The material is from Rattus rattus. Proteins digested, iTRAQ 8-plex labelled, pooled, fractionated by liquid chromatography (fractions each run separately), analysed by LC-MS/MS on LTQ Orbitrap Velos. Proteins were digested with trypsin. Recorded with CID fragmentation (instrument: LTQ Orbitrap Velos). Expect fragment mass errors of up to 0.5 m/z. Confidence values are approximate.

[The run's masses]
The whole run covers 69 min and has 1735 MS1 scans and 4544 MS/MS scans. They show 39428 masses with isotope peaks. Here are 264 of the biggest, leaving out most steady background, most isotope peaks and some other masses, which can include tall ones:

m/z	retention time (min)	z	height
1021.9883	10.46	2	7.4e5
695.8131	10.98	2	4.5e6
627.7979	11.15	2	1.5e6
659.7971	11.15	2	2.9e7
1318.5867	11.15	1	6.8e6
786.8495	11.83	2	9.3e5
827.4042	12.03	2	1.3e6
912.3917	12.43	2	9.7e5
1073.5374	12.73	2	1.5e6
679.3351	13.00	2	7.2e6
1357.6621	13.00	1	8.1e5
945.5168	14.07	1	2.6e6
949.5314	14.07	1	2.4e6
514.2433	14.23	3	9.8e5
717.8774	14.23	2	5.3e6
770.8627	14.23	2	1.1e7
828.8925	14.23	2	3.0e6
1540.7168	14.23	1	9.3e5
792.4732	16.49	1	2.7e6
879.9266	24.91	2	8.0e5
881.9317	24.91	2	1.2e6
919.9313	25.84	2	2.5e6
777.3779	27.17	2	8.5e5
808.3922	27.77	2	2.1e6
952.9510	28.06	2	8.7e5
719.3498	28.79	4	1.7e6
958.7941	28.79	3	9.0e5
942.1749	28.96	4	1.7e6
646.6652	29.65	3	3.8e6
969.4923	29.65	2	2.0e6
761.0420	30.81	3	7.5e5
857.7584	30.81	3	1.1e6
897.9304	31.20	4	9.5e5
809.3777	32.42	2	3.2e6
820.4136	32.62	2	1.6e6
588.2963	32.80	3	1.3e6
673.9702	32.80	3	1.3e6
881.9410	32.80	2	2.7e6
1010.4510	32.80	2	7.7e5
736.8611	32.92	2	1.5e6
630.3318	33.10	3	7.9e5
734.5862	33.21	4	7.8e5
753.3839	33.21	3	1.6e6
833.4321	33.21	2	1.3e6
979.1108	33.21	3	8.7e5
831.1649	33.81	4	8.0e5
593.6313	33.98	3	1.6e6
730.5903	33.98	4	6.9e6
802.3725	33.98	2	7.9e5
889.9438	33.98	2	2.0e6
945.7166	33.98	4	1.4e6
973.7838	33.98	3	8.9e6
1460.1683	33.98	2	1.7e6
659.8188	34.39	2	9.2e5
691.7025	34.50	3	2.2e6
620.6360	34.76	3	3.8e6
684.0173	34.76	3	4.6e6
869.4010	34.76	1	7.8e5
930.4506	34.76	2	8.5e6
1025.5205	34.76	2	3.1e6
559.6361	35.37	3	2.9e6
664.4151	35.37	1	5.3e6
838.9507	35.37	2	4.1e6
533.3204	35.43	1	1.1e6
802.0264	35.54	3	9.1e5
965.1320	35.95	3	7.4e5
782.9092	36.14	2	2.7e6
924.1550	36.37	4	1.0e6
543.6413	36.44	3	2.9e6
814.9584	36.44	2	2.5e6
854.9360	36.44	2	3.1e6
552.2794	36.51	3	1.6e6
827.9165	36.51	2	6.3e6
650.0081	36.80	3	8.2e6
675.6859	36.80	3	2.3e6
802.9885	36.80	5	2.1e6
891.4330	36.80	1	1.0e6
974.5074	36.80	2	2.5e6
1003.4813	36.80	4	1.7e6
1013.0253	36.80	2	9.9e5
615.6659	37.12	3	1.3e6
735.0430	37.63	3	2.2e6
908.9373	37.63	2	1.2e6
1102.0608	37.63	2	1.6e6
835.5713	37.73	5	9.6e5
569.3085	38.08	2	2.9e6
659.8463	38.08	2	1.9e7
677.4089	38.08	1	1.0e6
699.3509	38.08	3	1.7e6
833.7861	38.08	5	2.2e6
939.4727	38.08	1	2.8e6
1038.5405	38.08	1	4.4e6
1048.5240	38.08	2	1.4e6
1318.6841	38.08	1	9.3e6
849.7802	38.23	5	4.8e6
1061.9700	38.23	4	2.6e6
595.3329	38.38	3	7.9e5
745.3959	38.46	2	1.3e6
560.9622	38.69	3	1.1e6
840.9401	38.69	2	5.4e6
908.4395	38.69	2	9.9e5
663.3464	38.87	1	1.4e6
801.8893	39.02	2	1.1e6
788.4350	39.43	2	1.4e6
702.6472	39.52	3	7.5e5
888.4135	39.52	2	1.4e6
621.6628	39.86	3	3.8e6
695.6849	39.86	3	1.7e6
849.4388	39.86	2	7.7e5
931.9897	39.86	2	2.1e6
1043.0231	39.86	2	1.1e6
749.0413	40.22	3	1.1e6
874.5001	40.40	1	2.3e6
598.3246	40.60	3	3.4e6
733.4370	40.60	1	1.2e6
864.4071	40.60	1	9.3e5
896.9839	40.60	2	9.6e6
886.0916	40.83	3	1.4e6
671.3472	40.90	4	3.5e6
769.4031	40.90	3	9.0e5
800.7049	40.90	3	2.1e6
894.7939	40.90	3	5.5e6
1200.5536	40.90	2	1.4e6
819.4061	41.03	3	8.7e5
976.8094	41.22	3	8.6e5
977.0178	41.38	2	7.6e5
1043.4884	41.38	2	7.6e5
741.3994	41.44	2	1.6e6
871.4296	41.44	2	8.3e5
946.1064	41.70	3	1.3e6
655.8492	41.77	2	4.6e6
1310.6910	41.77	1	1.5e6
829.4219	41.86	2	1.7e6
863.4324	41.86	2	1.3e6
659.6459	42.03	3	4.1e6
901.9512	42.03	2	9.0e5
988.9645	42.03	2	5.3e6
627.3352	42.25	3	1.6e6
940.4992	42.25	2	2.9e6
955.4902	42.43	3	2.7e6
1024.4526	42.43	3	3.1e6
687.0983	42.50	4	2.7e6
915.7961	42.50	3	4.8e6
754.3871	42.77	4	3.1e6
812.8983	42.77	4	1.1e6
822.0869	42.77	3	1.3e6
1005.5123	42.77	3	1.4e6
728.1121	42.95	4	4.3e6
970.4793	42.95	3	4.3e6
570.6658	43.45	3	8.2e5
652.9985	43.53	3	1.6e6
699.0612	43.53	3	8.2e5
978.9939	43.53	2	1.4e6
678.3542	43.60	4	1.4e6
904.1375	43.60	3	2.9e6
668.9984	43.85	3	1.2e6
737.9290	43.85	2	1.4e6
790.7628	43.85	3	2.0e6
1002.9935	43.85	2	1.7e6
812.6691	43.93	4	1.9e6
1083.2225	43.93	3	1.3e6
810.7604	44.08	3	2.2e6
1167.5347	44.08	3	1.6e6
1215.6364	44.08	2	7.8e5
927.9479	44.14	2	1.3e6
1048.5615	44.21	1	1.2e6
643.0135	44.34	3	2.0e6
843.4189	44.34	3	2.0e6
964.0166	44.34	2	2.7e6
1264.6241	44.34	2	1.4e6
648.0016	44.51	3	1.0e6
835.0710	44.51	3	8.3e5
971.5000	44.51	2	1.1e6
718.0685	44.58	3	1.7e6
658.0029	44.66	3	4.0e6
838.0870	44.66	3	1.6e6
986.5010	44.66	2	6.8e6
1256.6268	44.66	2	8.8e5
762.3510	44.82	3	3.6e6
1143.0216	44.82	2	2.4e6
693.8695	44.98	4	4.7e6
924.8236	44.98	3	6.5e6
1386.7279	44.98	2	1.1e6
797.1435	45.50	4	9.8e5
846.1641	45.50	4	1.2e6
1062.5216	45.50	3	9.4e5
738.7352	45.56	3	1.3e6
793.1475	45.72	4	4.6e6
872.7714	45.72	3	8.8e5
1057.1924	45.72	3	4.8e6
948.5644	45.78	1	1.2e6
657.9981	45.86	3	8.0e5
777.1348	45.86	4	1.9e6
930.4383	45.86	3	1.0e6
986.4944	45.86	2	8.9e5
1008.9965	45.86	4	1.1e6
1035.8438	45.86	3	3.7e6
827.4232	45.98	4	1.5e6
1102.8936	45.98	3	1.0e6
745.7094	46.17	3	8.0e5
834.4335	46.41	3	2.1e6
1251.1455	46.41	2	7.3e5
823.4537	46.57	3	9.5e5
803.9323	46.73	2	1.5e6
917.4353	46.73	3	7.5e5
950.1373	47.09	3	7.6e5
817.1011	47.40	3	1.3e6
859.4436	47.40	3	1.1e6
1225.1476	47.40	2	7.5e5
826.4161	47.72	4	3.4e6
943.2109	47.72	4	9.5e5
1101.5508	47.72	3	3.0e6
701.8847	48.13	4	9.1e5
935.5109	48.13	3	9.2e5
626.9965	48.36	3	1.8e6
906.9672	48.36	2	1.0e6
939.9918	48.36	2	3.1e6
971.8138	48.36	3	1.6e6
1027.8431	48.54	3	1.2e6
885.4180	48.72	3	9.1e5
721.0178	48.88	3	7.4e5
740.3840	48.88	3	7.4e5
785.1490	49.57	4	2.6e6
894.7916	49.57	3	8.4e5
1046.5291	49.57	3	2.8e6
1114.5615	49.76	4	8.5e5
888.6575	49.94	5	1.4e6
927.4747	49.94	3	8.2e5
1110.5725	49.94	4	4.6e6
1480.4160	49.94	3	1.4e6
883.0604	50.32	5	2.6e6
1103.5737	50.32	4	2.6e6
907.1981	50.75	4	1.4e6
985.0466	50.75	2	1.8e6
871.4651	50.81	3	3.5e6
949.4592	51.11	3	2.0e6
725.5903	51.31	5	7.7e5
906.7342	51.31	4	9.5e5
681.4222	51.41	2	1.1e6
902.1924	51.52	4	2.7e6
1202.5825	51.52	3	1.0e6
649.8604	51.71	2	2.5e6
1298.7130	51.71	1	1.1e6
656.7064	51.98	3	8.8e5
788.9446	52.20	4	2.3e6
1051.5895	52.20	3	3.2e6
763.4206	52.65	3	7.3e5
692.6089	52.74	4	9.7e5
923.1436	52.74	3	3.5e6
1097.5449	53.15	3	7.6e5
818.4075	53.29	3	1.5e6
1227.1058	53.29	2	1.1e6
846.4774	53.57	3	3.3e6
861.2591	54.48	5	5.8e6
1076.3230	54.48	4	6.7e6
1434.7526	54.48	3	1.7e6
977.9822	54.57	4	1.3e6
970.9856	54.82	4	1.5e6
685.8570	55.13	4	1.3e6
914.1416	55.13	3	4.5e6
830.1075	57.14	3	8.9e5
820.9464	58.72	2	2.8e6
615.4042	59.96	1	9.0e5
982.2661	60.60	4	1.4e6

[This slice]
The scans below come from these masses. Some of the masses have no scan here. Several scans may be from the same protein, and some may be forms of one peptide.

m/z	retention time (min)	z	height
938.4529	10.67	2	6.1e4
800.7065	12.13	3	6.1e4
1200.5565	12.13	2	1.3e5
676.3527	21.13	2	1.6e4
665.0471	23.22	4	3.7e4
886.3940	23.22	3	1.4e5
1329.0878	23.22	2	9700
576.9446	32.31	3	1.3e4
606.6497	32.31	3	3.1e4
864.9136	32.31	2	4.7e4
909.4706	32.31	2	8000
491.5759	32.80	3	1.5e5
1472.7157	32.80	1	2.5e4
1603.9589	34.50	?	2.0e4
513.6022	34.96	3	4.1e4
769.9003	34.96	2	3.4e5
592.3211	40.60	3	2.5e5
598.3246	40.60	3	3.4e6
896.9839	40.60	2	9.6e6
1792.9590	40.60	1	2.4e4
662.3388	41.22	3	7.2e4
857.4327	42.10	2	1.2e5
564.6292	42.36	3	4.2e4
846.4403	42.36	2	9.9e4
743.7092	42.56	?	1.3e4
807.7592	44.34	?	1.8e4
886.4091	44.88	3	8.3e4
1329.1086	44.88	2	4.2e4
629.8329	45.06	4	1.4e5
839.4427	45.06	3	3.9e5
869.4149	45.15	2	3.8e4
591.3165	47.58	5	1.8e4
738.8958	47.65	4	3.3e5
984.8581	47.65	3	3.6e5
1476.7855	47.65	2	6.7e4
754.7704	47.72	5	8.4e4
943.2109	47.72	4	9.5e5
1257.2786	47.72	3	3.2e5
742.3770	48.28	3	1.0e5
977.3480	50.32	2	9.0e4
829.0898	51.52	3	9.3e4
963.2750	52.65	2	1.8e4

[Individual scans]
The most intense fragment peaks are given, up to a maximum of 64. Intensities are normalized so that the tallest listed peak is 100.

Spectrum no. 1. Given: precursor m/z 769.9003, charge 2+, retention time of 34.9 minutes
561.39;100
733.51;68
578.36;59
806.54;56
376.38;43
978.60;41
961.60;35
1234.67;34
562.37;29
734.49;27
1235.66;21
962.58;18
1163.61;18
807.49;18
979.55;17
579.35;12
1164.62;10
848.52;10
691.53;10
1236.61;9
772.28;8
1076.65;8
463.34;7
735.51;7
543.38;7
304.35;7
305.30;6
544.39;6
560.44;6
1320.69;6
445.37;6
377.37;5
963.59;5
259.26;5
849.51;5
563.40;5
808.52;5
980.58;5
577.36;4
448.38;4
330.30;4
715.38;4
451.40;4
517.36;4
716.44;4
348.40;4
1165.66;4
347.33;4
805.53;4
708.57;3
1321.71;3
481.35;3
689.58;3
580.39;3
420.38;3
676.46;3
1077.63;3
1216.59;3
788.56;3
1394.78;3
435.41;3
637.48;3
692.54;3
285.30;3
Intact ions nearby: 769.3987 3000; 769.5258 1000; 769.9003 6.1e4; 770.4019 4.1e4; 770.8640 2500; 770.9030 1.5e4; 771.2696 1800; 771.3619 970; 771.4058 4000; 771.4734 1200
Fragment matches:
m/z 347.33: y3
m/z 448.38: y4
m/z 561.39: y5
m/z 676.46: y6
m/z 733.51: y7
m/z 848.52: y8
m/z 961.60: y9
m/z 481.35: y9^2
m/z 1076.65: y10
m/z 1163.61: y11
m/z 376.38: b1
m/z 463.34: b2
m/z 578.36: b3
m/z 691.53: b4
m/z 806.54: b5
m/z 978.60: b7
m/z 259.26: y2-17
m/z 330.30: y3-17
m/z 543.38: y5-18
m/z 715.38: y7-18
m/z 445.37: b2-18
m/z 560.44: b3-18
m/z 788.56: b5-18
m/z 348.40: a1
m/z 435.41: a2
m/z 377.37: b1+i
m/z 562.37: y5+i
m/z 579.35: b3+i
m/z 692.54: b4+i
m/z 734.49: y7+i
m/z 807.49: b5+i
m/z 849.51: y8+i
m/z 962.58: y9+i
m/z 979.55: b7+i
m/z 1077.63: y10+i
m/z 1164.62: y11+i
Leading candidate: [+304.2054]-ASDLDGDLTATR
Reliability: 99%
Not ruled out: none in contention
From: Reticulocalbin-1 (Rcn1, D3ZUB0, Rattus norvegicus)

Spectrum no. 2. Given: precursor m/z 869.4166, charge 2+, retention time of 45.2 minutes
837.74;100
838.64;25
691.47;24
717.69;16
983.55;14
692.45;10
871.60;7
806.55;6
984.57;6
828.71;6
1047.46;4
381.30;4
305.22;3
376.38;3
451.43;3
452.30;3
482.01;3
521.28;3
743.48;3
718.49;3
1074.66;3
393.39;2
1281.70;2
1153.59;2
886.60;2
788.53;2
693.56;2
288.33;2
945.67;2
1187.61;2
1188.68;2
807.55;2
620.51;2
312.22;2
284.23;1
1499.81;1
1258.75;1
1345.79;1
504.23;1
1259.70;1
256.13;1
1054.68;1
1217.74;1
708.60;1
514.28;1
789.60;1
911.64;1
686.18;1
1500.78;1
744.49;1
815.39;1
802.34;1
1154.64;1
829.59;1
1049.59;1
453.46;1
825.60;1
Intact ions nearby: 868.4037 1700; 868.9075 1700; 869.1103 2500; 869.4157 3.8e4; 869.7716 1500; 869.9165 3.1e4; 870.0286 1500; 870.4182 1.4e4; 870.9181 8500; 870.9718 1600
Fragment matches:
m/z 393.39: y3
m/z 521.28: y4
m/z 620.51: y5
m/z 691.47: y6
m/z 806.55: y7
m/z 482.01: y8^2
m/z 717.69: y13^2
m/z 305.22: b2
m/z 1047.46: b9
m/z 1074.66: y9-17
m/z 692.45: y6+i
m/z 807.55: y7+i
Leading candidate: [+42.0106]-M[+15.9949]DASALERDAVQFAR
Reliability: 99%
Not ruled out: none in contention
From: Calpain-7 (Capn7, Q499T5, Rattus norvegicus)

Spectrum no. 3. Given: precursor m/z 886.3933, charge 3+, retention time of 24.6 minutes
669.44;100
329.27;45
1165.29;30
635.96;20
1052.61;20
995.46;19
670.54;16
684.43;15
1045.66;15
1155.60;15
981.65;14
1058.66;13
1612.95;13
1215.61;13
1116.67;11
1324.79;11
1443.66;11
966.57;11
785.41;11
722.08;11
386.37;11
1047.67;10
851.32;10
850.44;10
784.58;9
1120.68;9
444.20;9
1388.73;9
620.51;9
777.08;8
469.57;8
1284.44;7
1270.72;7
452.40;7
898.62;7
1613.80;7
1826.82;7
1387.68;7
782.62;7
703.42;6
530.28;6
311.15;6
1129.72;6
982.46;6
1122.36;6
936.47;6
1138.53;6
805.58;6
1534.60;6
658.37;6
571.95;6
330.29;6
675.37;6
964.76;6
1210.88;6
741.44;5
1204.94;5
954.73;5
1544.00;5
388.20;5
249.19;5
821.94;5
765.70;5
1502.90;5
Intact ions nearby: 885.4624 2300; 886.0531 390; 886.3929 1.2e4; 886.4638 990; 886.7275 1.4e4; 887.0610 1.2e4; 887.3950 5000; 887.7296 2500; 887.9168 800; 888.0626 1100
Fragment matches:
m/z 329.27: y3
m/z 444.20: y4
m/z 669.44: y6
m/z 784.58: y7
m/z 898.62: y8
m/z 1045.66: y9
m/z 1116.67: y10
m/z 1215.61: y11
m/z 1387.68: y13
m/z 1502.90: y14
m/z 782.62: b4
m/z 1155.60: b7
m/z 1270.72: b8
m/z 635.96: b8^2
m/z 722.08: b10^2
m/z 1612.95: b12
m/z 1165.29: b18^2
m/z 765.70: b4-17
m/z 1138.53: b7-17
m/z 670.54: y6+i
m/z 1613.80: b12+i
Leading candidate: [+304.2054]-SSRFEEDDGDVAM[+15.9949]NDPQDGPR
Reliability: 99%
Not ruled out: none in contention
From: Nuclear RNA export factor 1 (Nxf1, O88984, Rattus norvegicus)

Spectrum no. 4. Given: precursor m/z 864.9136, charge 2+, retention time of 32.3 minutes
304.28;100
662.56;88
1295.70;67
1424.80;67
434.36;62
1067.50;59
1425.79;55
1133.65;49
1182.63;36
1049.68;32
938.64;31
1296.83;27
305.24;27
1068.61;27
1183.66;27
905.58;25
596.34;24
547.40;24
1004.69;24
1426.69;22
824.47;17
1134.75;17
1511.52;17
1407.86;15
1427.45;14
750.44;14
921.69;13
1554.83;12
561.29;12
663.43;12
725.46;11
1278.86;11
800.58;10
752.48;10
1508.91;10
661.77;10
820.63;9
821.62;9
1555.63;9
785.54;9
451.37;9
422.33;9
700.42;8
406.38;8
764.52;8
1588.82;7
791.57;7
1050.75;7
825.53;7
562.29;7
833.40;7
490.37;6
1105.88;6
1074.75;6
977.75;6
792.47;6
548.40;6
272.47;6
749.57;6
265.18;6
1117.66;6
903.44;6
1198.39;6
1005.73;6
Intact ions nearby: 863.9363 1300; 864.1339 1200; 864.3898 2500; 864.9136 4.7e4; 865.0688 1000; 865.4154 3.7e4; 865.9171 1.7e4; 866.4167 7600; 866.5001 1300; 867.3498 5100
Fragment matches:
m/z 304.28: y2
m/z 596.34: y4
m/z 725.46: y5
m/z 824.47: y6
m/z 938.64: y7
m/z 1067.50: y8
m/z 1182.63: y9
m/z 1295.70: y10
m/z 434.36: b1
m/z 547.40: b2
m/z 662.56: b3
m/z 791.57: b4
m/z 905.58: b5
m/z 1004.69: b6
m/z 1133.65: b7
m/z 1554.83: b10
m/z 1407.86: b9-18
m/z 406.38: a1
m/z 548.40: b2+i
m/z 663.43: b3+i
m/z 825.53: y6+i
m/z 1005.73: b6+i
m/z 1068.61: y8+i
m/z 1134.75: b7+i
m/z 1183.66: y9+i
Leading candidate: [+304.2054]-ELDENVEYEER
Reliability: 99%
Not ruled out: none in contention
From: Retinoblastoma-binding protein 5 (Rbbp5, A6IC52, Rattus norvegicus)

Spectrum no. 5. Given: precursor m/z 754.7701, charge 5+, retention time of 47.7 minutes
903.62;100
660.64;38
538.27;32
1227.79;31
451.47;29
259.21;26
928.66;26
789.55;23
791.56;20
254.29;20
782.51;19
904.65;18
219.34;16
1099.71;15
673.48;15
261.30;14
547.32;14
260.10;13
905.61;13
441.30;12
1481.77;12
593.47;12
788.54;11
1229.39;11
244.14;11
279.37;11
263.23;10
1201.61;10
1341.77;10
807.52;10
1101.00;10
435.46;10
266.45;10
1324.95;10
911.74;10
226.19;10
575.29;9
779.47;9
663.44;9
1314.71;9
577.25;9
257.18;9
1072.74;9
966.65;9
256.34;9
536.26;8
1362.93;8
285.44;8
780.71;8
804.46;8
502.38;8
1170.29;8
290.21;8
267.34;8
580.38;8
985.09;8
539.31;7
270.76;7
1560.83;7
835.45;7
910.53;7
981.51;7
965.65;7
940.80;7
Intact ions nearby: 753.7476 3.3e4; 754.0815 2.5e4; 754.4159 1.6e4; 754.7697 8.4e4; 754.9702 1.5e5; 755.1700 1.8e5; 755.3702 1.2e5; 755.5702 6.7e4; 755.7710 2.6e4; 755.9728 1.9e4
Fragment matches:
m/z 451.47: y1
m/z 226.19: y1^2
m/z 538.27: y2
m/z 928.66: y5
m/z 547.32: b2
m/z 660.64: b3
m/z 789.55: b4
m/z 903.62: b5
m/z 1099.71: b7
m/z 1227.79: b8
m/z 1324.95: b9
m/z 910.53: y5-18
m/z 539.31: y2+i
m/z 904.65: b5+i
Leading candidate: [+304.2054]-ELLENPVQPINDM[+15.9949]SYFGC[+57.0215]LDSVM[+15.9949]ENSK[+304.2054]
Reliability: 90%
Not ruled out: none in contention
From: Talin 1 (Tln1, G3V852, Rattus norvegicus)

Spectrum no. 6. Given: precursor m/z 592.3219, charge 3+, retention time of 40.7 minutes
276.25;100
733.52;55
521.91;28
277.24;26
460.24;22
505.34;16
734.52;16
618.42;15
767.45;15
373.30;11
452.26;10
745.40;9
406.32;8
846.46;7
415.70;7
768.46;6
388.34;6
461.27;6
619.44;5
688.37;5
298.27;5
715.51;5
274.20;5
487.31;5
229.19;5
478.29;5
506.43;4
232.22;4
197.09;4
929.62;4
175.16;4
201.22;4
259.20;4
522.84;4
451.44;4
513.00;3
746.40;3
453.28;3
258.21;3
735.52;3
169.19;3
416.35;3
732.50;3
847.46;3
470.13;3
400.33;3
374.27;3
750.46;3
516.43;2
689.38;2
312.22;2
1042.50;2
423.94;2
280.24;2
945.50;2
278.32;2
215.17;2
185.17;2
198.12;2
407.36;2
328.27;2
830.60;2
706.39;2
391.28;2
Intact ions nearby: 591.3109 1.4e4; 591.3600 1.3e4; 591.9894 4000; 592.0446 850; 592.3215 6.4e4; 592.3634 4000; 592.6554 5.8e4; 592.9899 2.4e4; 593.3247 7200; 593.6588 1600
Fragment matches: nothing assigned
Leading candidate: not identified

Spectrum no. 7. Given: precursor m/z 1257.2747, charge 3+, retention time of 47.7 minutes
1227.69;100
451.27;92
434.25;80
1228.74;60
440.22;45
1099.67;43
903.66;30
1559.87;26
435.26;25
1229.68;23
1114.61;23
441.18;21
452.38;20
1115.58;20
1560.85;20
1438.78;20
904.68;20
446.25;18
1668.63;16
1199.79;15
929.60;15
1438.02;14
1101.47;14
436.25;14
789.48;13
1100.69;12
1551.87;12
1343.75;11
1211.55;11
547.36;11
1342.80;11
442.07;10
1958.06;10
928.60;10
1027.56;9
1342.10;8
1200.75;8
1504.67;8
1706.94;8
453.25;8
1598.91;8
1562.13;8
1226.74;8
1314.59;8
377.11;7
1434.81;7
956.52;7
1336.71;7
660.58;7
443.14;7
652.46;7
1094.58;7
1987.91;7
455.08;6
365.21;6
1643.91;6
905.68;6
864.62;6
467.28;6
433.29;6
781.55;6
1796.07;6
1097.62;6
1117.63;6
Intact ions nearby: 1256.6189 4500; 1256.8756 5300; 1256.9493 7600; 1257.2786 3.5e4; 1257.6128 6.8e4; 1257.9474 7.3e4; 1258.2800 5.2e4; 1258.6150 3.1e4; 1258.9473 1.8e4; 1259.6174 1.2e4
The same neutral mass as scan 5, in a different charge state and at about the same time. Shared peaks include scan 5's b2, b3, b4, b5, b7, b8, y1 and y5.
Fragment matches:
m/z 451.27: y1
m/z 652.46: y3
m/z 781.55: y4
m/z 928.60: y5
m/z 1027.56: y6
m/z 1114.61: y7
m/z 1229.68: y8
m/z 1342.80: y9
m/z 1706.94: y12
m/z 1668.63: y26^2
m/z 434.25: b1
m/z 547.36: b2
m/z 660.58: b3
m/z 789.48: b4
m/z 903.66: b5
m/z 1099.67: b7
m/z 1227.69: b8
m/z 1551.87: b11
m/z 433.29: y1-18
m/z 1211.55: y8-18
m/z 1796.07: b13-18
m/z 1199.79: a8
m/z 1101.47: y16-17^2 or y16-18^2
m/z 1559.87: y11 or b24^2
m/z 435.26: b1+i
m/z 452.38: y1+i
m/z 904.68: b5+i
m/z 1100.69: b7+i
m/z 1115.58: y7+i
m/z 1228.74: b8+i
Leading candidate: [+304.2054]-ELLENPVQPINDM[+15.9949]SYFGC[+57.0215]LDSVM[+15.9949]ENSK[+304.2054]
Reliability: 99%
Not ruled out: none in contention
From: Talin 1 (Tln1, G3V852, Rattus norvegicus)

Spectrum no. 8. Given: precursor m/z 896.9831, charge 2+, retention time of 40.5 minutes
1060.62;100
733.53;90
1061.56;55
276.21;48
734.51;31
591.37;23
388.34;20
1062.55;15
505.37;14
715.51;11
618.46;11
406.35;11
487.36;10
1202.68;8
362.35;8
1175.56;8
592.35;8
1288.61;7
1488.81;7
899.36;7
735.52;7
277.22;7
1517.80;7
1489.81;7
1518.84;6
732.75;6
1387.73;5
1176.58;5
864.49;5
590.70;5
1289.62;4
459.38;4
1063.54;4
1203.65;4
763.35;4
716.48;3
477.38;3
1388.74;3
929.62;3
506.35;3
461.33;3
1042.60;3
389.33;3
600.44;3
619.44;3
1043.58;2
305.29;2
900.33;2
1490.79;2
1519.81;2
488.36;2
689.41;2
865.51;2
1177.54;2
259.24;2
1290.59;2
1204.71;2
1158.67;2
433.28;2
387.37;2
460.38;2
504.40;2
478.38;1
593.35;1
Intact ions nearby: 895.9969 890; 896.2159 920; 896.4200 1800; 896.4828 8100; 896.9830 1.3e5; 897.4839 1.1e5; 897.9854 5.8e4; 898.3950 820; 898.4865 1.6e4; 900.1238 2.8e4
Fragment matches:
m/z 276.21: y2
m/z 591.37: y5
m/z 763.35: y7
m/z 864.49: y8
m/z 1060.62: y10
m/z 1175.56: y11
m/z 1288.61: y12
m/z 1387.73: y13
m/z 406.35: b1
m/z 505.37: b2
m/z 618.46: b3
m/z 733.53: b4
m/z 929.62: b6
m/z 1202.68: b9
m/z 1517.80: b12
m/z 461.33: y4-17
m/z 689.41: y6-17
m/z 1042.60: y10-18
m/z 487.36: b2-18
m/z 600.44: b3-18
m/z 715.51: b4-18
m/z 477.38: a2
m/z 506.35: b2+i
m/z 592.35: y5+i
m/z 619.44: b3+i
m/z 734.51: b4+i
m/z 865.51: y8+i
m/z 1061.56: y10+i
m/z 1176.58: y11+i
m/z 1203.65: b9+i
m/z 1289.62: y12+i
m/z 1388.74: y13+i
m/z 1518.84: b12+i
Leading candidate: [+304.2054]-TVLDPVTGDLSDTR
Reliability: 99%
Not ruled out: none in contention
From: Splicing factor 3B subunit 3 (Sf3b3, E9PT66, Rattus norvegicus)

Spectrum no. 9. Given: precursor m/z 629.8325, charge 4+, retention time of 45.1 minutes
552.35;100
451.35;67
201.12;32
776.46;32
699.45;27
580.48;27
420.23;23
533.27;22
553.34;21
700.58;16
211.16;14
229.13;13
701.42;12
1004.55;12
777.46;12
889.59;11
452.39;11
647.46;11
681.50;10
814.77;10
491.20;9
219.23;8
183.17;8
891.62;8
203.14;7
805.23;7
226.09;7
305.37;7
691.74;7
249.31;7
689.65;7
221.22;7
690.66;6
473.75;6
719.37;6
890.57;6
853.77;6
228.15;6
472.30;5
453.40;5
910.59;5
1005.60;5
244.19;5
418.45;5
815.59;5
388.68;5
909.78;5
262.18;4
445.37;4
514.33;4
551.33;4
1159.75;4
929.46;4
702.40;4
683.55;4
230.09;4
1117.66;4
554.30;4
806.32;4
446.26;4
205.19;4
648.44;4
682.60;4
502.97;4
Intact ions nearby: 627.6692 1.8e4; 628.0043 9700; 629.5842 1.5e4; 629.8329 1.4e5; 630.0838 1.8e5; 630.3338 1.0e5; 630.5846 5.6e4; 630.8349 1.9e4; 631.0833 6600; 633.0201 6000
Fragment matches:
m/z 451.35: y1
m/z 552.35: y2
m/z 699.45: y3
m/z 814.77: y11^2
m/z 420.23: b1
m/z 533.27: b2
m/z 647.46: b3
m/z 776.46: b4
m/z 889.59: b5
m/z 1004.55: b6
m/z 1117.66: b7
m/z 681.50: y3-18
m/z 891.62: y5-18
m/z 452.39: y1+i
m/z 553.34: y2+i
m/z 648.44: b3+i
m/z 682.60: y3-18+i
m/z 777.46: b4+i
m/z 890.57: b5+i
m/z 1005.60: b6+i
Leading candidate: [+304.2054]-DINEIDINM[+15.9949]NDPLFTK[+304.2054]
Reliability: 99%
Not ruled out: none in contention
From: Neuroendocrine convertase 2 (Pcsk2, P28841, Rattus norvegicus)

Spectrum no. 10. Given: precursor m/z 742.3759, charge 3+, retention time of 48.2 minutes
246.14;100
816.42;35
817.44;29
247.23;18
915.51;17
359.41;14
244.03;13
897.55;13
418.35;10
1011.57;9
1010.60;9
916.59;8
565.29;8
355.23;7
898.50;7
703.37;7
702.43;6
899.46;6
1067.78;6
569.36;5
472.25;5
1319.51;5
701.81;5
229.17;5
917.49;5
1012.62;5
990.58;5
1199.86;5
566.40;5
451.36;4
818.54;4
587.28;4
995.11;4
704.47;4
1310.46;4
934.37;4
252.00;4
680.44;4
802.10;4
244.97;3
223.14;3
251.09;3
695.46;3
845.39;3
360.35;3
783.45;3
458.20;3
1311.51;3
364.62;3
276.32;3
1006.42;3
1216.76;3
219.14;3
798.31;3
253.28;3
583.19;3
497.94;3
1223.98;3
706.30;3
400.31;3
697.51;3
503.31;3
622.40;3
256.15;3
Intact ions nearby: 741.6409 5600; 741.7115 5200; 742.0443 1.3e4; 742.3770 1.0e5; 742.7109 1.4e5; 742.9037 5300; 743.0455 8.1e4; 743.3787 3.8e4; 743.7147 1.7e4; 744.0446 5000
Fragment matches:
m/z 246.14: y2
m/z 359.41: y3
m/z 472.25: y4
m/z 587.28: y5
m/z 702.43: y6
m/z 816.42: y7
m/z 915.51: y8
m/z 458.20: y8^2
m/z 418.35: b1
m/z 565.29: b2
m/z 897.55: b5
m/z 1010.60: b6
m/z 1067.78: b7
m/z 990.58: b15^2
m/z 229.17: y2-17
m/z 569.36: y5-18
m/z 697.51: a3
m/z 360.35: y3+i
m/z 898.50: b5+i
m/z 916.59: y8+i
Leading candidate: [+304.2054]-IFC[+57.0215]GDLGNEVNDDILAR
Reliability: 99%
Not ruled out: none in contention
From: RNA-binding protein 42 (Rbm42, Q6AXT7, Rattus norvegicus)

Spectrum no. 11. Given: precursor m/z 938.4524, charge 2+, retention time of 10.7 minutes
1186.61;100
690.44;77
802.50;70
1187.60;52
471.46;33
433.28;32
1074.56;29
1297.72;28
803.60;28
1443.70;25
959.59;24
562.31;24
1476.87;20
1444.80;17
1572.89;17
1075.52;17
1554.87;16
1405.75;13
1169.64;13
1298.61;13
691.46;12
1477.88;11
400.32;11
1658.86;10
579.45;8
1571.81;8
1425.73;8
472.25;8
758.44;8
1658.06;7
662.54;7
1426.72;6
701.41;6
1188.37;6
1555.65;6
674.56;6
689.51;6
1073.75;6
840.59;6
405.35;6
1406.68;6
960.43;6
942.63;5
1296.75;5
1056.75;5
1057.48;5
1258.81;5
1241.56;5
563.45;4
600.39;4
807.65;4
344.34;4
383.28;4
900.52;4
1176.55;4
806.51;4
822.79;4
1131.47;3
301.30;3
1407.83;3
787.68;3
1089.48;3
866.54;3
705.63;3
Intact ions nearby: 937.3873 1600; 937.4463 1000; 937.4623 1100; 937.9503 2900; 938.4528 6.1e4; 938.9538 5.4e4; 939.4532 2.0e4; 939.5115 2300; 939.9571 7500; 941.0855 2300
Fragment matches:
m/z 400.32: y3
m/z 471.46: y4
m/z 600.39: y5
m/z 701.41: y6
m/z 802.50: y7
m/z 1089.48: y10
m/z 1186.61: y11
m/z 1443.70: y13
m/z 433.28: b1
m/z 562.31: b2
m/z 690.44: b3
m/z 959.59: b6
m/z 1074.56: b7
m/z 1405.75: b10
m/z 1476.87: b11
m/z 383.28: y3-17
m/z 900.52: y8-17
m/z 1169.64: y11-17
m/z 1296.75: y12-18
m/z 1297.72: y12-17
m/z 1425.73: y13-18
m/z 942.63: b6-17
m/z 1057.48: b7-17
m/z 1258.81: b9-18
m/z 405.35: a1
m/z 662.54: a3
m/z 563.45: b2+i
m/z 691.46: b3+i
m/z 803.60: y7+i
m/z 960.43: b6+i
m/z 1075.52: b7+i
m/z 1187.60: y11+i
m/z 1298.61: y12-17+i
m/z 1406.68: b10+i
m/z 1444.80: y13+i
m/z 1477.88: b11+i
Leading candidate: [+304.2054]-QEQPGDDTTEAPQR
Reliability: 99%
Not ruled out: none in contention
From: Protein OS-9 (Os9, Q5RKH6, Rattus norvegicus)

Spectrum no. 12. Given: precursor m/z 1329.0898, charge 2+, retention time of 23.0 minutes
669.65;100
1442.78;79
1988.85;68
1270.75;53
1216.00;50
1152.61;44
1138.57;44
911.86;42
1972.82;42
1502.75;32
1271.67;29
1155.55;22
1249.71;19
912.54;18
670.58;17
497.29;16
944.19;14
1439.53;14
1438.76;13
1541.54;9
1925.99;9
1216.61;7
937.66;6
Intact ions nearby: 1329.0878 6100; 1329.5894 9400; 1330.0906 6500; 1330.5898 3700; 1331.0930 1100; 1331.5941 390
The same neutral mass as scan 3, at another charge, but 2 min earlier. The peaks in common include scan 3's b7, b8, y6, y11 and y14.
Fragment matches:
m/z 669.65: y6
m/z 1216.00: y11
m/z 1502.75: y14
m/z 911.86: b5
m/z 1155.55: b7
m/z 1270.75: b8
m/z 1442.78: b10
m/z 1541.54: b11
m/z 937.66: b14^2
m/z 1988.85: b15
m/z 1138.57: b7-17
m/z 670.58: y6+i
m/z 1271.67: b8+i
Leading candidate: [+304.2054]-SSRFEEDDGDVAM[+15.9949]NDPQDGPR
Reliability: 90%
Not ruled out: none in contention
From: Nuclear RNA export factor 1 (Nxf1, O88984, Rattus norvegicus)

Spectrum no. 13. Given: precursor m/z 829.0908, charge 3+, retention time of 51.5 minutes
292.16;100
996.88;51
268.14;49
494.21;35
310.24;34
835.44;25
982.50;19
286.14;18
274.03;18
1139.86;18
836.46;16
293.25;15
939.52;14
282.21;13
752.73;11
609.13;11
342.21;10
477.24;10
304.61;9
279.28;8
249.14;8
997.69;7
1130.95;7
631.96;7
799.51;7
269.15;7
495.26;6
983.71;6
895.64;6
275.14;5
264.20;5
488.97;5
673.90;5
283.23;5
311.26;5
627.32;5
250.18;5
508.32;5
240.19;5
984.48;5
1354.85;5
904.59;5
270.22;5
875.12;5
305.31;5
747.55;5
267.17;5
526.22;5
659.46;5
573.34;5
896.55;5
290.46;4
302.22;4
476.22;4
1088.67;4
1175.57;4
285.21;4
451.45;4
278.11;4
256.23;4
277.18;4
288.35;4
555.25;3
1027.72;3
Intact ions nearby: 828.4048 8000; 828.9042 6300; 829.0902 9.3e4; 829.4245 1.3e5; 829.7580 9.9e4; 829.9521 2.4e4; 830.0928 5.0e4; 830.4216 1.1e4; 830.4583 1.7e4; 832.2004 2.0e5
Fragment matches: nothing assigned
Leading candidate: unknown

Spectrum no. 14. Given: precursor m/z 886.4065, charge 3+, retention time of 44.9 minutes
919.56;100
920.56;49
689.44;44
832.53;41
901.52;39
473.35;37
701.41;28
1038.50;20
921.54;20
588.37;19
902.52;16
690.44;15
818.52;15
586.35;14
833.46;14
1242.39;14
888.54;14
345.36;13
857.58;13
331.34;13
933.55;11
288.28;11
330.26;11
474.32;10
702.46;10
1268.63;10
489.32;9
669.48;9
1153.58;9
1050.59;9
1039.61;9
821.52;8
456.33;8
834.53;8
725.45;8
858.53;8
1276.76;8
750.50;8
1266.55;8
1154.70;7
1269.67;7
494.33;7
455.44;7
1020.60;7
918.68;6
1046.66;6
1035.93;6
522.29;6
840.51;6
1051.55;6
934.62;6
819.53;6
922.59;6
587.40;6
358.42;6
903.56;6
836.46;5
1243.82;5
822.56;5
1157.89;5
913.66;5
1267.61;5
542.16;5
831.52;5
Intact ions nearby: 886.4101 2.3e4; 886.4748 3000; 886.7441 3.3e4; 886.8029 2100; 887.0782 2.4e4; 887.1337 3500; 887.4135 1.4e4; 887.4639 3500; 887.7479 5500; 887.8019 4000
Fragment matches:
m/z 288.28: y2
m/z 473.35: y4
m/z 588.37: y5
m/z 689.44: y6
m/z 818.52: y7
m/z 1038.50: y9
m/z 1153.58: y10
m/z 1268.63: y11
m/z 821.52: y14^2
m/z 913.66: y16^2
m/z 522.29: b2
m/z 669.48: b3
m/z 832.53: b4
m/z 919.56: b5
m/z 1276.76: b8
m/z 1242.39: b19^2
m/z 455.44: y4-18
m/z 456.33: y4-17
m/z 857.58: y8-18
m/z 1020.60: y9-18
m/z 901.52: b5-18
m/z 494.33: a2
m/z 345.36: y3 or y6^2
m/z 474.32: y4+i
m/z 690.44: y6+i
m/z 819.53: y7+i
m/z 833.46: b4+i
m/z 858.53: y8-18+i
m/z 902.52: b5-18+i
m/z 1039.61: y9+i
m/z 1154.70: y10+i
m/z 1269.67: y11+i
Leading candidate: [+304.2054]-GC[+57.0215]FYSPPYLDDYGETDQGLR
Reliability: 99%
Not ruled out: none in contention
From: E3 ubiquitin-protein ligase (Ubr2, D5MTH0, Rattus norvegicus)

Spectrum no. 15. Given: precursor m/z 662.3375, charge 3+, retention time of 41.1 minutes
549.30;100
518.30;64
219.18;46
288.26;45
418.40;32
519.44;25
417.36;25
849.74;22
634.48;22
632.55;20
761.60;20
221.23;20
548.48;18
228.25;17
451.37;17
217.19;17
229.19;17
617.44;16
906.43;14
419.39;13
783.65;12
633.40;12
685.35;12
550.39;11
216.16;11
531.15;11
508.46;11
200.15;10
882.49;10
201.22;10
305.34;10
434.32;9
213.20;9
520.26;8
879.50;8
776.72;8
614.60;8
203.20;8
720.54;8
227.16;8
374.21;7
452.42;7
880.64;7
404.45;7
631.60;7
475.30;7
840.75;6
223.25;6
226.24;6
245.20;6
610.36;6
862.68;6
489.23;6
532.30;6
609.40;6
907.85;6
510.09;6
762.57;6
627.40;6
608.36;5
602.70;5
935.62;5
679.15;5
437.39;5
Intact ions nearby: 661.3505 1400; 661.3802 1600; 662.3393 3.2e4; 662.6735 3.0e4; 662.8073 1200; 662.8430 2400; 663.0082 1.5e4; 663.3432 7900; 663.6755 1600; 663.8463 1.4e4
Fragment matches:
m/z 288.26: y2
m/z 417.36: y3
m/z 518.30: y4
m/z 617.44: y5
m/z 879.50: y7
m/z 418.40: b1
m/z 632.55: b3
m/z 761.60: b4
m/z 862.68: b5
m/z 849.74: b12^2
m/z 614.60: b3-18
m/z 762.57: b4+i
Leading candidate: [+304.2054]-ITLETDEDM[+15.9949]VTEIR
Reliability: 99%
Not ruled out: none in contention
From: Splicing factor 3B subunit 3 (Sf3b3, E9PT66, Rattus norvegicus)

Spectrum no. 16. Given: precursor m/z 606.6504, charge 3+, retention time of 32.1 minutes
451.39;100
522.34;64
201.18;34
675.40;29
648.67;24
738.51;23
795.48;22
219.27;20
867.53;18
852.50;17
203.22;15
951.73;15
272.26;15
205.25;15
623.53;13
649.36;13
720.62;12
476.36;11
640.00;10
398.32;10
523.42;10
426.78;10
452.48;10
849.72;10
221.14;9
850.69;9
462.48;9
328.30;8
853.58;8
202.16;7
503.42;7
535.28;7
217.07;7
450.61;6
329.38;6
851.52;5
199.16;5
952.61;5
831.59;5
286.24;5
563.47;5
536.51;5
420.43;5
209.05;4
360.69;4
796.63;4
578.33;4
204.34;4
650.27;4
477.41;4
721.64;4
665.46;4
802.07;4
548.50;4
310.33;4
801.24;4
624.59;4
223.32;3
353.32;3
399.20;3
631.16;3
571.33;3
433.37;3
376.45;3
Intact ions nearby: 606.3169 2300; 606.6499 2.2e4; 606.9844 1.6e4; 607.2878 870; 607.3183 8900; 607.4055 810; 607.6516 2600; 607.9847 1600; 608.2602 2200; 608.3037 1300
Fragment matches:
m/z 451.39: y1
m/z 522.34: y2
m/z 623.53: y3
m/z 738.51: y4
m/z 867.53: y5
m/z 420.43: b1
m/z 535.28: b2
m/z 795.48: b4
m/z 398.32: b4^2
m/z 852.50: b5
m/z 426.78: b5^2
m/z 476.36: b6^2
m/z 433.37: y1-18
m/z 640.00: b9-18^2
m/z 675.40: b10-18^2
m/z 452.48: y1+i
m/z 523.42: y2+i
m/z 624.59: y3+i
m/z 796.63: b4+i
m/z 853.58: b5+i
Leading candidate: [+304.2054]-DDLM[+15.9949]GVEDTAK[+304.2054]
Reliability: 99%
Not ruled out: none in contention
From: Vacuolar protein sorting-associated protein 52 homolog (Vps52, O55166, Rattus norvegicus)

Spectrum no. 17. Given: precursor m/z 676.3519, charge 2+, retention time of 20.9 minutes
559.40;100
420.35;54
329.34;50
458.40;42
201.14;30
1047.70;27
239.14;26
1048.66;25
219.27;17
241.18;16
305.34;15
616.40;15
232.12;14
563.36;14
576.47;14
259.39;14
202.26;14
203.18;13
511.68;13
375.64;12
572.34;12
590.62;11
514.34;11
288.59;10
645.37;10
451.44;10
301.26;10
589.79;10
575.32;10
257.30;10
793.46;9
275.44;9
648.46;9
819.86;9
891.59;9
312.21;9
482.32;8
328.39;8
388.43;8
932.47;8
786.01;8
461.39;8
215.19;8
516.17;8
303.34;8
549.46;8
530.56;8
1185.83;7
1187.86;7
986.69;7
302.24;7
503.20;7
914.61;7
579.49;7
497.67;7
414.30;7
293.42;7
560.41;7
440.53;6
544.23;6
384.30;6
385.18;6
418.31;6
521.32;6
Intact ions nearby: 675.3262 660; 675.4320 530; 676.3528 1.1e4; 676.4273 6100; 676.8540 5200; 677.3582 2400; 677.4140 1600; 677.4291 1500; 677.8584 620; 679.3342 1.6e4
Fragment matches:
m/z 458.40: y4
m/z 559.40: y5
m/z 932.47: y8
m/z 420.35: b1
m/z 549.46: b2
m/z 793.46: b4
m/z 914.61: y8-18
m/z 521.32: a2
m/z 560.41: y5+i
Leading candidate: [+304.2054]-DEEDTAVLR
Reliability: 90%
Not ruled out: none in contention
From: Solute carrier family 39 member 10 (Slc39a10, D4A517, Rattus norvegicus)

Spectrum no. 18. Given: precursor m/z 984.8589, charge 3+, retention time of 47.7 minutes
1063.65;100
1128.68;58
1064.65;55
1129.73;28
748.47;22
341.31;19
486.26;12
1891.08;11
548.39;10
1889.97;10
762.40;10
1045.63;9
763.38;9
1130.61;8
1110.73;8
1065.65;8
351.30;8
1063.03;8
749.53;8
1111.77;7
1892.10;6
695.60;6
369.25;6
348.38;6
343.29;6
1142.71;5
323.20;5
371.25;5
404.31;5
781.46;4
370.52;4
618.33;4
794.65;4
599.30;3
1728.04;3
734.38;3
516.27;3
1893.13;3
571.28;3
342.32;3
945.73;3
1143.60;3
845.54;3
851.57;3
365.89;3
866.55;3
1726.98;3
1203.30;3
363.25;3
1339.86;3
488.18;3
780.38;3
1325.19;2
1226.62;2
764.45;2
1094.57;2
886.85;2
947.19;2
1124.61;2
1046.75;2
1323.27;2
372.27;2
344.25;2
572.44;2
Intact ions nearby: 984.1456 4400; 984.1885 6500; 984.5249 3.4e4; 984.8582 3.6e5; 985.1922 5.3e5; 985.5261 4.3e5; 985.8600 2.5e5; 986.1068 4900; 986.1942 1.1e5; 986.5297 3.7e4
Fragment matches:
m/z 548.39: y2
m/z 695.60: y3
m/z 348.38: y3^2
m/z 794.65: y4
m/z 851.57: y5
m/z 1063.65: y7
m/z 1226.62: y8
m/z 1339.86: y9
m/z 1728.04: y12
m/z 404.31: b1
m/z 748.47: b4
m/z 845.54: b5
m/z 1128.68: b8
m/z 1726.98: b13
m/z 1889.97: b14
m/z 945.73: b14^2
m/z 1203.30: b19^2
m/z 1110.73: b8-18
m/z 1045.63: y7-18 or y16-18^2
m/z 749.53: b4+i
m/z 1064.65: y7+i
m/z 1111.77: b8-18+i
m/z 1891.08: b14+i
Leading candidate: [+304.2054]-VQTDPPSVPIC[+57.0215]DLYPN[+0.9840]GVFPK[+304.2054]
Reliability: 95%
Not ruled out: none in contention
From: Methionine aminopeptidase 2 (Metap2, P38062, Rattus norvegicus)

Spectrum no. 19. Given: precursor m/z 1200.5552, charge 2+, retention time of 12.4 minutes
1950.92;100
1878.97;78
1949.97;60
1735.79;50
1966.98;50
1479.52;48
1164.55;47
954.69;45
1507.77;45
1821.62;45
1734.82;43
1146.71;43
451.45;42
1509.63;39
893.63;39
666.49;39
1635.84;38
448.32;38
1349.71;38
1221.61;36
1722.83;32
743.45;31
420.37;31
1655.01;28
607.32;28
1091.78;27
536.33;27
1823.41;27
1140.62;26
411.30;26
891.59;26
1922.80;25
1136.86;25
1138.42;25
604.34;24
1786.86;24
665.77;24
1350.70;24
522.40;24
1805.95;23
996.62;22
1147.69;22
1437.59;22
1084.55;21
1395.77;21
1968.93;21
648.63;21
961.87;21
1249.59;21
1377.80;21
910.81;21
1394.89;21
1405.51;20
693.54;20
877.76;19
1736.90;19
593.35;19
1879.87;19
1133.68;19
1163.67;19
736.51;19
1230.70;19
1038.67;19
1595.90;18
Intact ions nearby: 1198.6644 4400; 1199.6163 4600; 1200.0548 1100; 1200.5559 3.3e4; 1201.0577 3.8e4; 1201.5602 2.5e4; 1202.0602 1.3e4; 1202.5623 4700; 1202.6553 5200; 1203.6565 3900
Fragment matches:
m/z 451.45: y1
m/z 522.40: y2
m/z 666.49: y4
m/z 893.63: y6
m/z 1394.89: y10
m/z 1509.63: y11
m/z 891.59: b9
m/z 1249.59: b12
m/z 1507.77: b14
m/z 1635.84: b15
m/z 1734.82: b16
m/z 1821.62: b17
m/z 1878.97: b18
m/z 1949.97: b19
m/z 648.63: y4-18
m/z 1133.68: y8-18
m/z 1377.80: y10-17
m/z 1395.77: y10+i
m/z 1735.79: b16+i
m/z 1879.87: b18+i
Leading candidate: [+42.0106]-SESNSAEGSDRSEEQVSGAK[+304.2054]
Reliability: 90%
Not ruled out: none in contention
From: 2-hydroxyacyl-CoA lyase 1 (Hacl1, Q8CHM7, Rattus norvegicus)

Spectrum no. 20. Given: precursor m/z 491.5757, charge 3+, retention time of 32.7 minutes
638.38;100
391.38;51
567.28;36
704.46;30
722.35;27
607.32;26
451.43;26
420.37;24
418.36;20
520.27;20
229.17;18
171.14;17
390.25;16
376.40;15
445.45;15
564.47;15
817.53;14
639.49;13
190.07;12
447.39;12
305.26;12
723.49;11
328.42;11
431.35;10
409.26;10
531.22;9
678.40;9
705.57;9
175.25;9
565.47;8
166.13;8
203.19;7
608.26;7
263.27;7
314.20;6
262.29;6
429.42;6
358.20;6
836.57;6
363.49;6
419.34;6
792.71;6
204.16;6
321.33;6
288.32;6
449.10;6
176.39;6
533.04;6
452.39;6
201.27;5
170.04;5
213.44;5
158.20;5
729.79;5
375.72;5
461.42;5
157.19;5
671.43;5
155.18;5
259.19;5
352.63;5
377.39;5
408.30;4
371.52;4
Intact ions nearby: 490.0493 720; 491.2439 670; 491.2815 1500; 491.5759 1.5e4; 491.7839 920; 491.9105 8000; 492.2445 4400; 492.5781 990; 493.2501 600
Fragment matches:
m/z 175.25: y1
m/z 262.29: y2
m/z 391.38: y3
m/z 520.27: y4
m/z 607.32: y5
m/z 722.35: y6
m/z 418.36: y7^2
m/z 420.37: b1
m/z 567.28: b2
m/z 638.38: b3
m/z 376.40: b4^2
m/z 157.19: y1-18
m/z 409.26: y7-18^2
m/z 608.26: y5+i
m/z 639.49: b3+i
Leading candidate: [+304.2054]-DFALDSEESR
Reliability: 99%
Not ruled out: none in contention
From: CCR4-NOT transcription complex, subunit 1 (Cnot1, G3V7M0, Rattus norvegicus)

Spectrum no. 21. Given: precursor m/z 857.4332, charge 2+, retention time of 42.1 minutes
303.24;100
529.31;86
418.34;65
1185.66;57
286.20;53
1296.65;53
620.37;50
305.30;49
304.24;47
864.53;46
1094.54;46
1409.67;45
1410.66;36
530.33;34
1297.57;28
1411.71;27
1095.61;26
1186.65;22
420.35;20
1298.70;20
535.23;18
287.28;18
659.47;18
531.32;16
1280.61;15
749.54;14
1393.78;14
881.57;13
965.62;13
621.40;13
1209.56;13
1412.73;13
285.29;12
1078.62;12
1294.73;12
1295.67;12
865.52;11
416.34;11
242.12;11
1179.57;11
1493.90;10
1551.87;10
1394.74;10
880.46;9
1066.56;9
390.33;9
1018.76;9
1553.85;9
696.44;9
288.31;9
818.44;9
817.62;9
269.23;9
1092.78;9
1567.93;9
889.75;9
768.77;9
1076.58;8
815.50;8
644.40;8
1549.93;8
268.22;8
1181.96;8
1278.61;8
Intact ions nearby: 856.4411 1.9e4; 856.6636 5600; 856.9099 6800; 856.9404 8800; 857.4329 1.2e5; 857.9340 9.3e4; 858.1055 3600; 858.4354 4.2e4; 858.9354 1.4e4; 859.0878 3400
Fragment matches:
m/z 303.24: y2
m/z 696.44: y5
m/z 1066.56: y8
m/z 1179.57: y9
m/z 1294.73: y10
m/z 420.35: b1
m/z 535.23: b2
m/z 1018.76: b6
m/z 1181.96: b7
m/z 285.29: y2-18
m/z 286.20: y2-17
m/z 1393.78: b9-18
m/z 620.37: a3
m/z 1295.67: y10+i
Leading candidate: [+304.2054]-DDLLQEYTEQR
Reliability: 99%
Not ruled out: none in contention
From: Supervillin (Svil, A0A8I6GFU3, Rattus norvegicus)

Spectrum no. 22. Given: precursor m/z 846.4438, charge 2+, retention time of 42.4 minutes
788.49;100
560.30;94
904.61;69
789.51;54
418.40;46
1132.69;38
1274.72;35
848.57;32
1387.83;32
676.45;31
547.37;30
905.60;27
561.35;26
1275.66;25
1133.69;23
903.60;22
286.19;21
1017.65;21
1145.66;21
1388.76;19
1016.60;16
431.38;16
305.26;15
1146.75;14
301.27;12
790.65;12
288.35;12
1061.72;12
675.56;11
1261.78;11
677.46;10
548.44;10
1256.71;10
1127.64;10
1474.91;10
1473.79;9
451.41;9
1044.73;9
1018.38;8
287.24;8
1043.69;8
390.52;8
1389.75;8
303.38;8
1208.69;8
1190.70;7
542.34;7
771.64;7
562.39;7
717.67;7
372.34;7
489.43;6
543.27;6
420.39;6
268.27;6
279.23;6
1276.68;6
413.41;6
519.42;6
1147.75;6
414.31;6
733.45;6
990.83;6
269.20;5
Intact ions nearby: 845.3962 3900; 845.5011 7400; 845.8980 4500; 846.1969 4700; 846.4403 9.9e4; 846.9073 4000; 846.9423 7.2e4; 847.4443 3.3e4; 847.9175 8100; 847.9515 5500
Fragment matches:
m/z 303.38: y2
m/z 431.38: y3
m/z 560.30: y4
m/z 675.56: y5
m/z 788.49: y6
m/z 903.60: y7
m/z 1016.60: y8
m/z 1145.66: y9
m/z 1274.72: y10
m/z 418.40: b1
m/z 547.37: b2
m/z 676.45: b3
m/z 904.61: b5
m/z 1017.65: b6
m/z 1132.69: b7
m/z 1261.78: b8
m/z 1389.75: b9
m/z 286.19: y2-17
m/z 413.41: y3-18
m/z 542.34: y4-18
m/z 1127.64: y9-18
m/z 1256.71: y10-18
m/z 771.64: b4-18
m/z 390.52: a1
m/z 519.42: a2
m/z 548.44: b2+i
m/z 561.35: y4+i
m/z 677.46: b3+i
m/z 905.60: b5+i
m/z 1133.69: b7+i
m/z 1146.75: y9+i
m/z 1275.66: y10+i
Leading candidate: [+304.2054]-LEELDLDEQQR
Reliability: 99%
Not ruled out: none in contention
From: Dual specificity mitogen-activated protein kinase kinase 2 (Map2k2, P36506, Rattus norvegicus)

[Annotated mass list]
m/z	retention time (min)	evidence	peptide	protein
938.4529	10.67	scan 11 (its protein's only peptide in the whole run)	[+304.2054]-QEQPGDDTTEAPQR	Os9 (rests on one peptide)
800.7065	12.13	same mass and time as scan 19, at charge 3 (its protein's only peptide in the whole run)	[+42.0106]-SESNSAEGSDRSEEQVSGAK[+304.2054]	Hacl1 (rests on one peptide)
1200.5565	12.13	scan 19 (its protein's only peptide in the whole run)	[+42.0106]-SESNSAEGSDRSEEQVSGAK[+304.2054]	Hacl1 (rests on one peptide)
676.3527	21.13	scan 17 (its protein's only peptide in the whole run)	[+304.2054]-DEEDTAVLR	Slc39a10 (rests on one peptide)
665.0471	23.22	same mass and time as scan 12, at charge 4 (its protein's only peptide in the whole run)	[+304.2054]-SSRFEEDDGDVAM[+15.9949]NDPQDGPR	Nxf1 (rests on one peptide)
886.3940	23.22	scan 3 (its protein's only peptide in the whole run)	[+304.2054]-SSRFEEDDGDVAM[+15.9949]NDPQDGPR	Nxf1 (rests on one peptide)
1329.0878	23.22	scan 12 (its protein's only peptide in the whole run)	[+304.2054]-SSRFEEDDGDVAM[+15.9949]NDPQDGPR	Nxf1 (rests on one peptide)
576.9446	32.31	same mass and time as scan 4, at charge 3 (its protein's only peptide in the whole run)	[+304.2054]-ELDENVEYEER	Rbbp5 (rests on one peptide)
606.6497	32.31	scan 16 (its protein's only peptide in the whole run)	[+304.2054]-DDLM[+15.9949]GVEDTAK[+304.2054]	Vps52 (rests on one peptide)
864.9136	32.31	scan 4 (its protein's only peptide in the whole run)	[+304.2054]-ELDENVEYEER	Rbbp5 (rests on one peptide)
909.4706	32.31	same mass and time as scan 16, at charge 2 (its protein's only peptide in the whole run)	[+304.2054]-DDLM[+15.9949]GVEDTAK[+304.2054]	Vps52 (rests on one peptide)
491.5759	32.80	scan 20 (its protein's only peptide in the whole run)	[+304.2054]-DFALDSEESR	Cnot1 (rests on one peptide)
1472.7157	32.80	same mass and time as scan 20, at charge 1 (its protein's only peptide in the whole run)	[+304.2054]-DFALDSEESR	Cnot1 (rests on one peptide)
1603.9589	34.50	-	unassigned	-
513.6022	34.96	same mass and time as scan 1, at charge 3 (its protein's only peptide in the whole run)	[+304.2054]-ASDLDGDLTATR	Rcn1 (rests on one peptide)
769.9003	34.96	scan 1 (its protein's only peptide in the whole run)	[+304.2054]-ASDLDGDLTATR	Rcn1 (rests on one peptide)
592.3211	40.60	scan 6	unassigned	-
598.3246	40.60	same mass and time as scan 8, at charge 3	[+304.2054]-TVLDPVTGDLSDTR	Sf3b3
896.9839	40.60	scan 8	[+304.2054]-TVLDPVTGDLSDTR	Sf3b3
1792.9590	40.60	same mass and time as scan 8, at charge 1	[+304.2054]-TVLDPVTGDLSDTR	Sf3b3
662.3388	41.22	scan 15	[+304.2054]-ITLETDEDM[+15.9949]VTEIR	Sf3b3
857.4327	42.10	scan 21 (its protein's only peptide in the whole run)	[+304.2054]-DDLLQEYTEQR	Svil (rests on one peptide)
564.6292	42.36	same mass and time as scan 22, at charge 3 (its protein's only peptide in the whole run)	[+304.2054]-LEELDLDEQQR	Map2k2 (rests on one peptide)
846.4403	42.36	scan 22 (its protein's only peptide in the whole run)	[+304.2054]-LEELDLDEQQR	Map2k2 (rests on one peptide)
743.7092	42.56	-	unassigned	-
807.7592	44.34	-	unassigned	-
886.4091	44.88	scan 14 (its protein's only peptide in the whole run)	[+304.2054]-GC[+57.0215]FYSPPYLDDYGETDQGLR	Ubr2 (rests on one peptide)
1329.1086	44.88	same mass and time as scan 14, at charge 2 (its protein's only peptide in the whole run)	[+304.2054]-GC[+57.0215]FYSPPYLDDYGETDQGLR	Ubr2 (rests on one peptide)
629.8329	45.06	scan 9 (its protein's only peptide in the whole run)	[+304.2054]-DINEIDINM[+15.9949]NDPLFTK[+304.2054]	Pcsk2 (rests on one peptide)
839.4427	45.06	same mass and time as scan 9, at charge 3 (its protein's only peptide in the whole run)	[+304.2054]-DINEIDINM[+15.9949]NDPLFTK[+304.2054]	Pcsk2 (rests on one peptide)
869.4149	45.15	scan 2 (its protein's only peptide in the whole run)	[+42.0106]-M[+15.9949]DASALERDAVQFAR	Capn7 (rests on one peptide)
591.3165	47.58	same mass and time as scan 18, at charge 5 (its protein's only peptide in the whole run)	[+304.2054]-VQTDPPSVPIC[+57.0215]DLYPN[+0.9840]GVFPK[+304.2054]	Metap2 (rests on one peptide)
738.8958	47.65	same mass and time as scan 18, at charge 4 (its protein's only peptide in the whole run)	[+304.2054]-VQTDPPSVPIC[+57.0215]DLYPN[+0.9840]GVFPK[+304.2054]	Metap2 (rests on one peptide)
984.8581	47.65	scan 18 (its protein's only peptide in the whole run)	[+304.2054]-VQTDPPSVPIC[+57.0215]DLYPN[+0.9840]GVFPK[+304.2054]	Metap2 (rests on one peptide)
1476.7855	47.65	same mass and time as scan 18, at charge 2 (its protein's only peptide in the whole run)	[+304.2054]-VQTDPPSVPIC[+57.0215]DLYPN[+0.9840]GVFPK[+304.2054]	Metap2 (rests on one peptide)
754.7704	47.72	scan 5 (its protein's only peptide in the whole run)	[+304.2054]-ELLENPVQPINDM[+15.9949]SYFGC[+57.0215]LDSVM[+15.9949]ENSK[+304.2054]	Tln1 (rests on one peptide)
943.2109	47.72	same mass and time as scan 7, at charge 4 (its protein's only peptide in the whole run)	[+304.2054]-ELLENPVQPINDM[+15.9949]SYFGC[+57.0215]LDSVM[+15.9949]ENSK[+304.2054]	Tln1 (rests on one peptide)
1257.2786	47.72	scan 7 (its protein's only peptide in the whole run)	[+304.2054]-ELLENPVQPINDM[+15.9949]SYFGC[+57.0215]LDSVM[+15.9949]ENSK[+304.2054]	Tln1 (rests on one peptide)
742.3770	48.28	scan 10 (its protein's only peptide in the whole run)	[+304.2054]-IFC[+57.0215]GDLGNEVNDDILAR	Rbm42 (rests on one peptide)
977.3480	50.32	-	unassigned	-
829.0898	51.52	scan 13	unassigned	-
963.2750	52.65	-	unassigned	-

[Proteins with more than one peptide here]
- Scans 8 and 15: 2 peptides of Splicing factor 3B subunit 3 (Sf3b3, E9PT66, Rattus norvegicus). These scans cover residues 313-326 and 677-690 of its 1217 residues.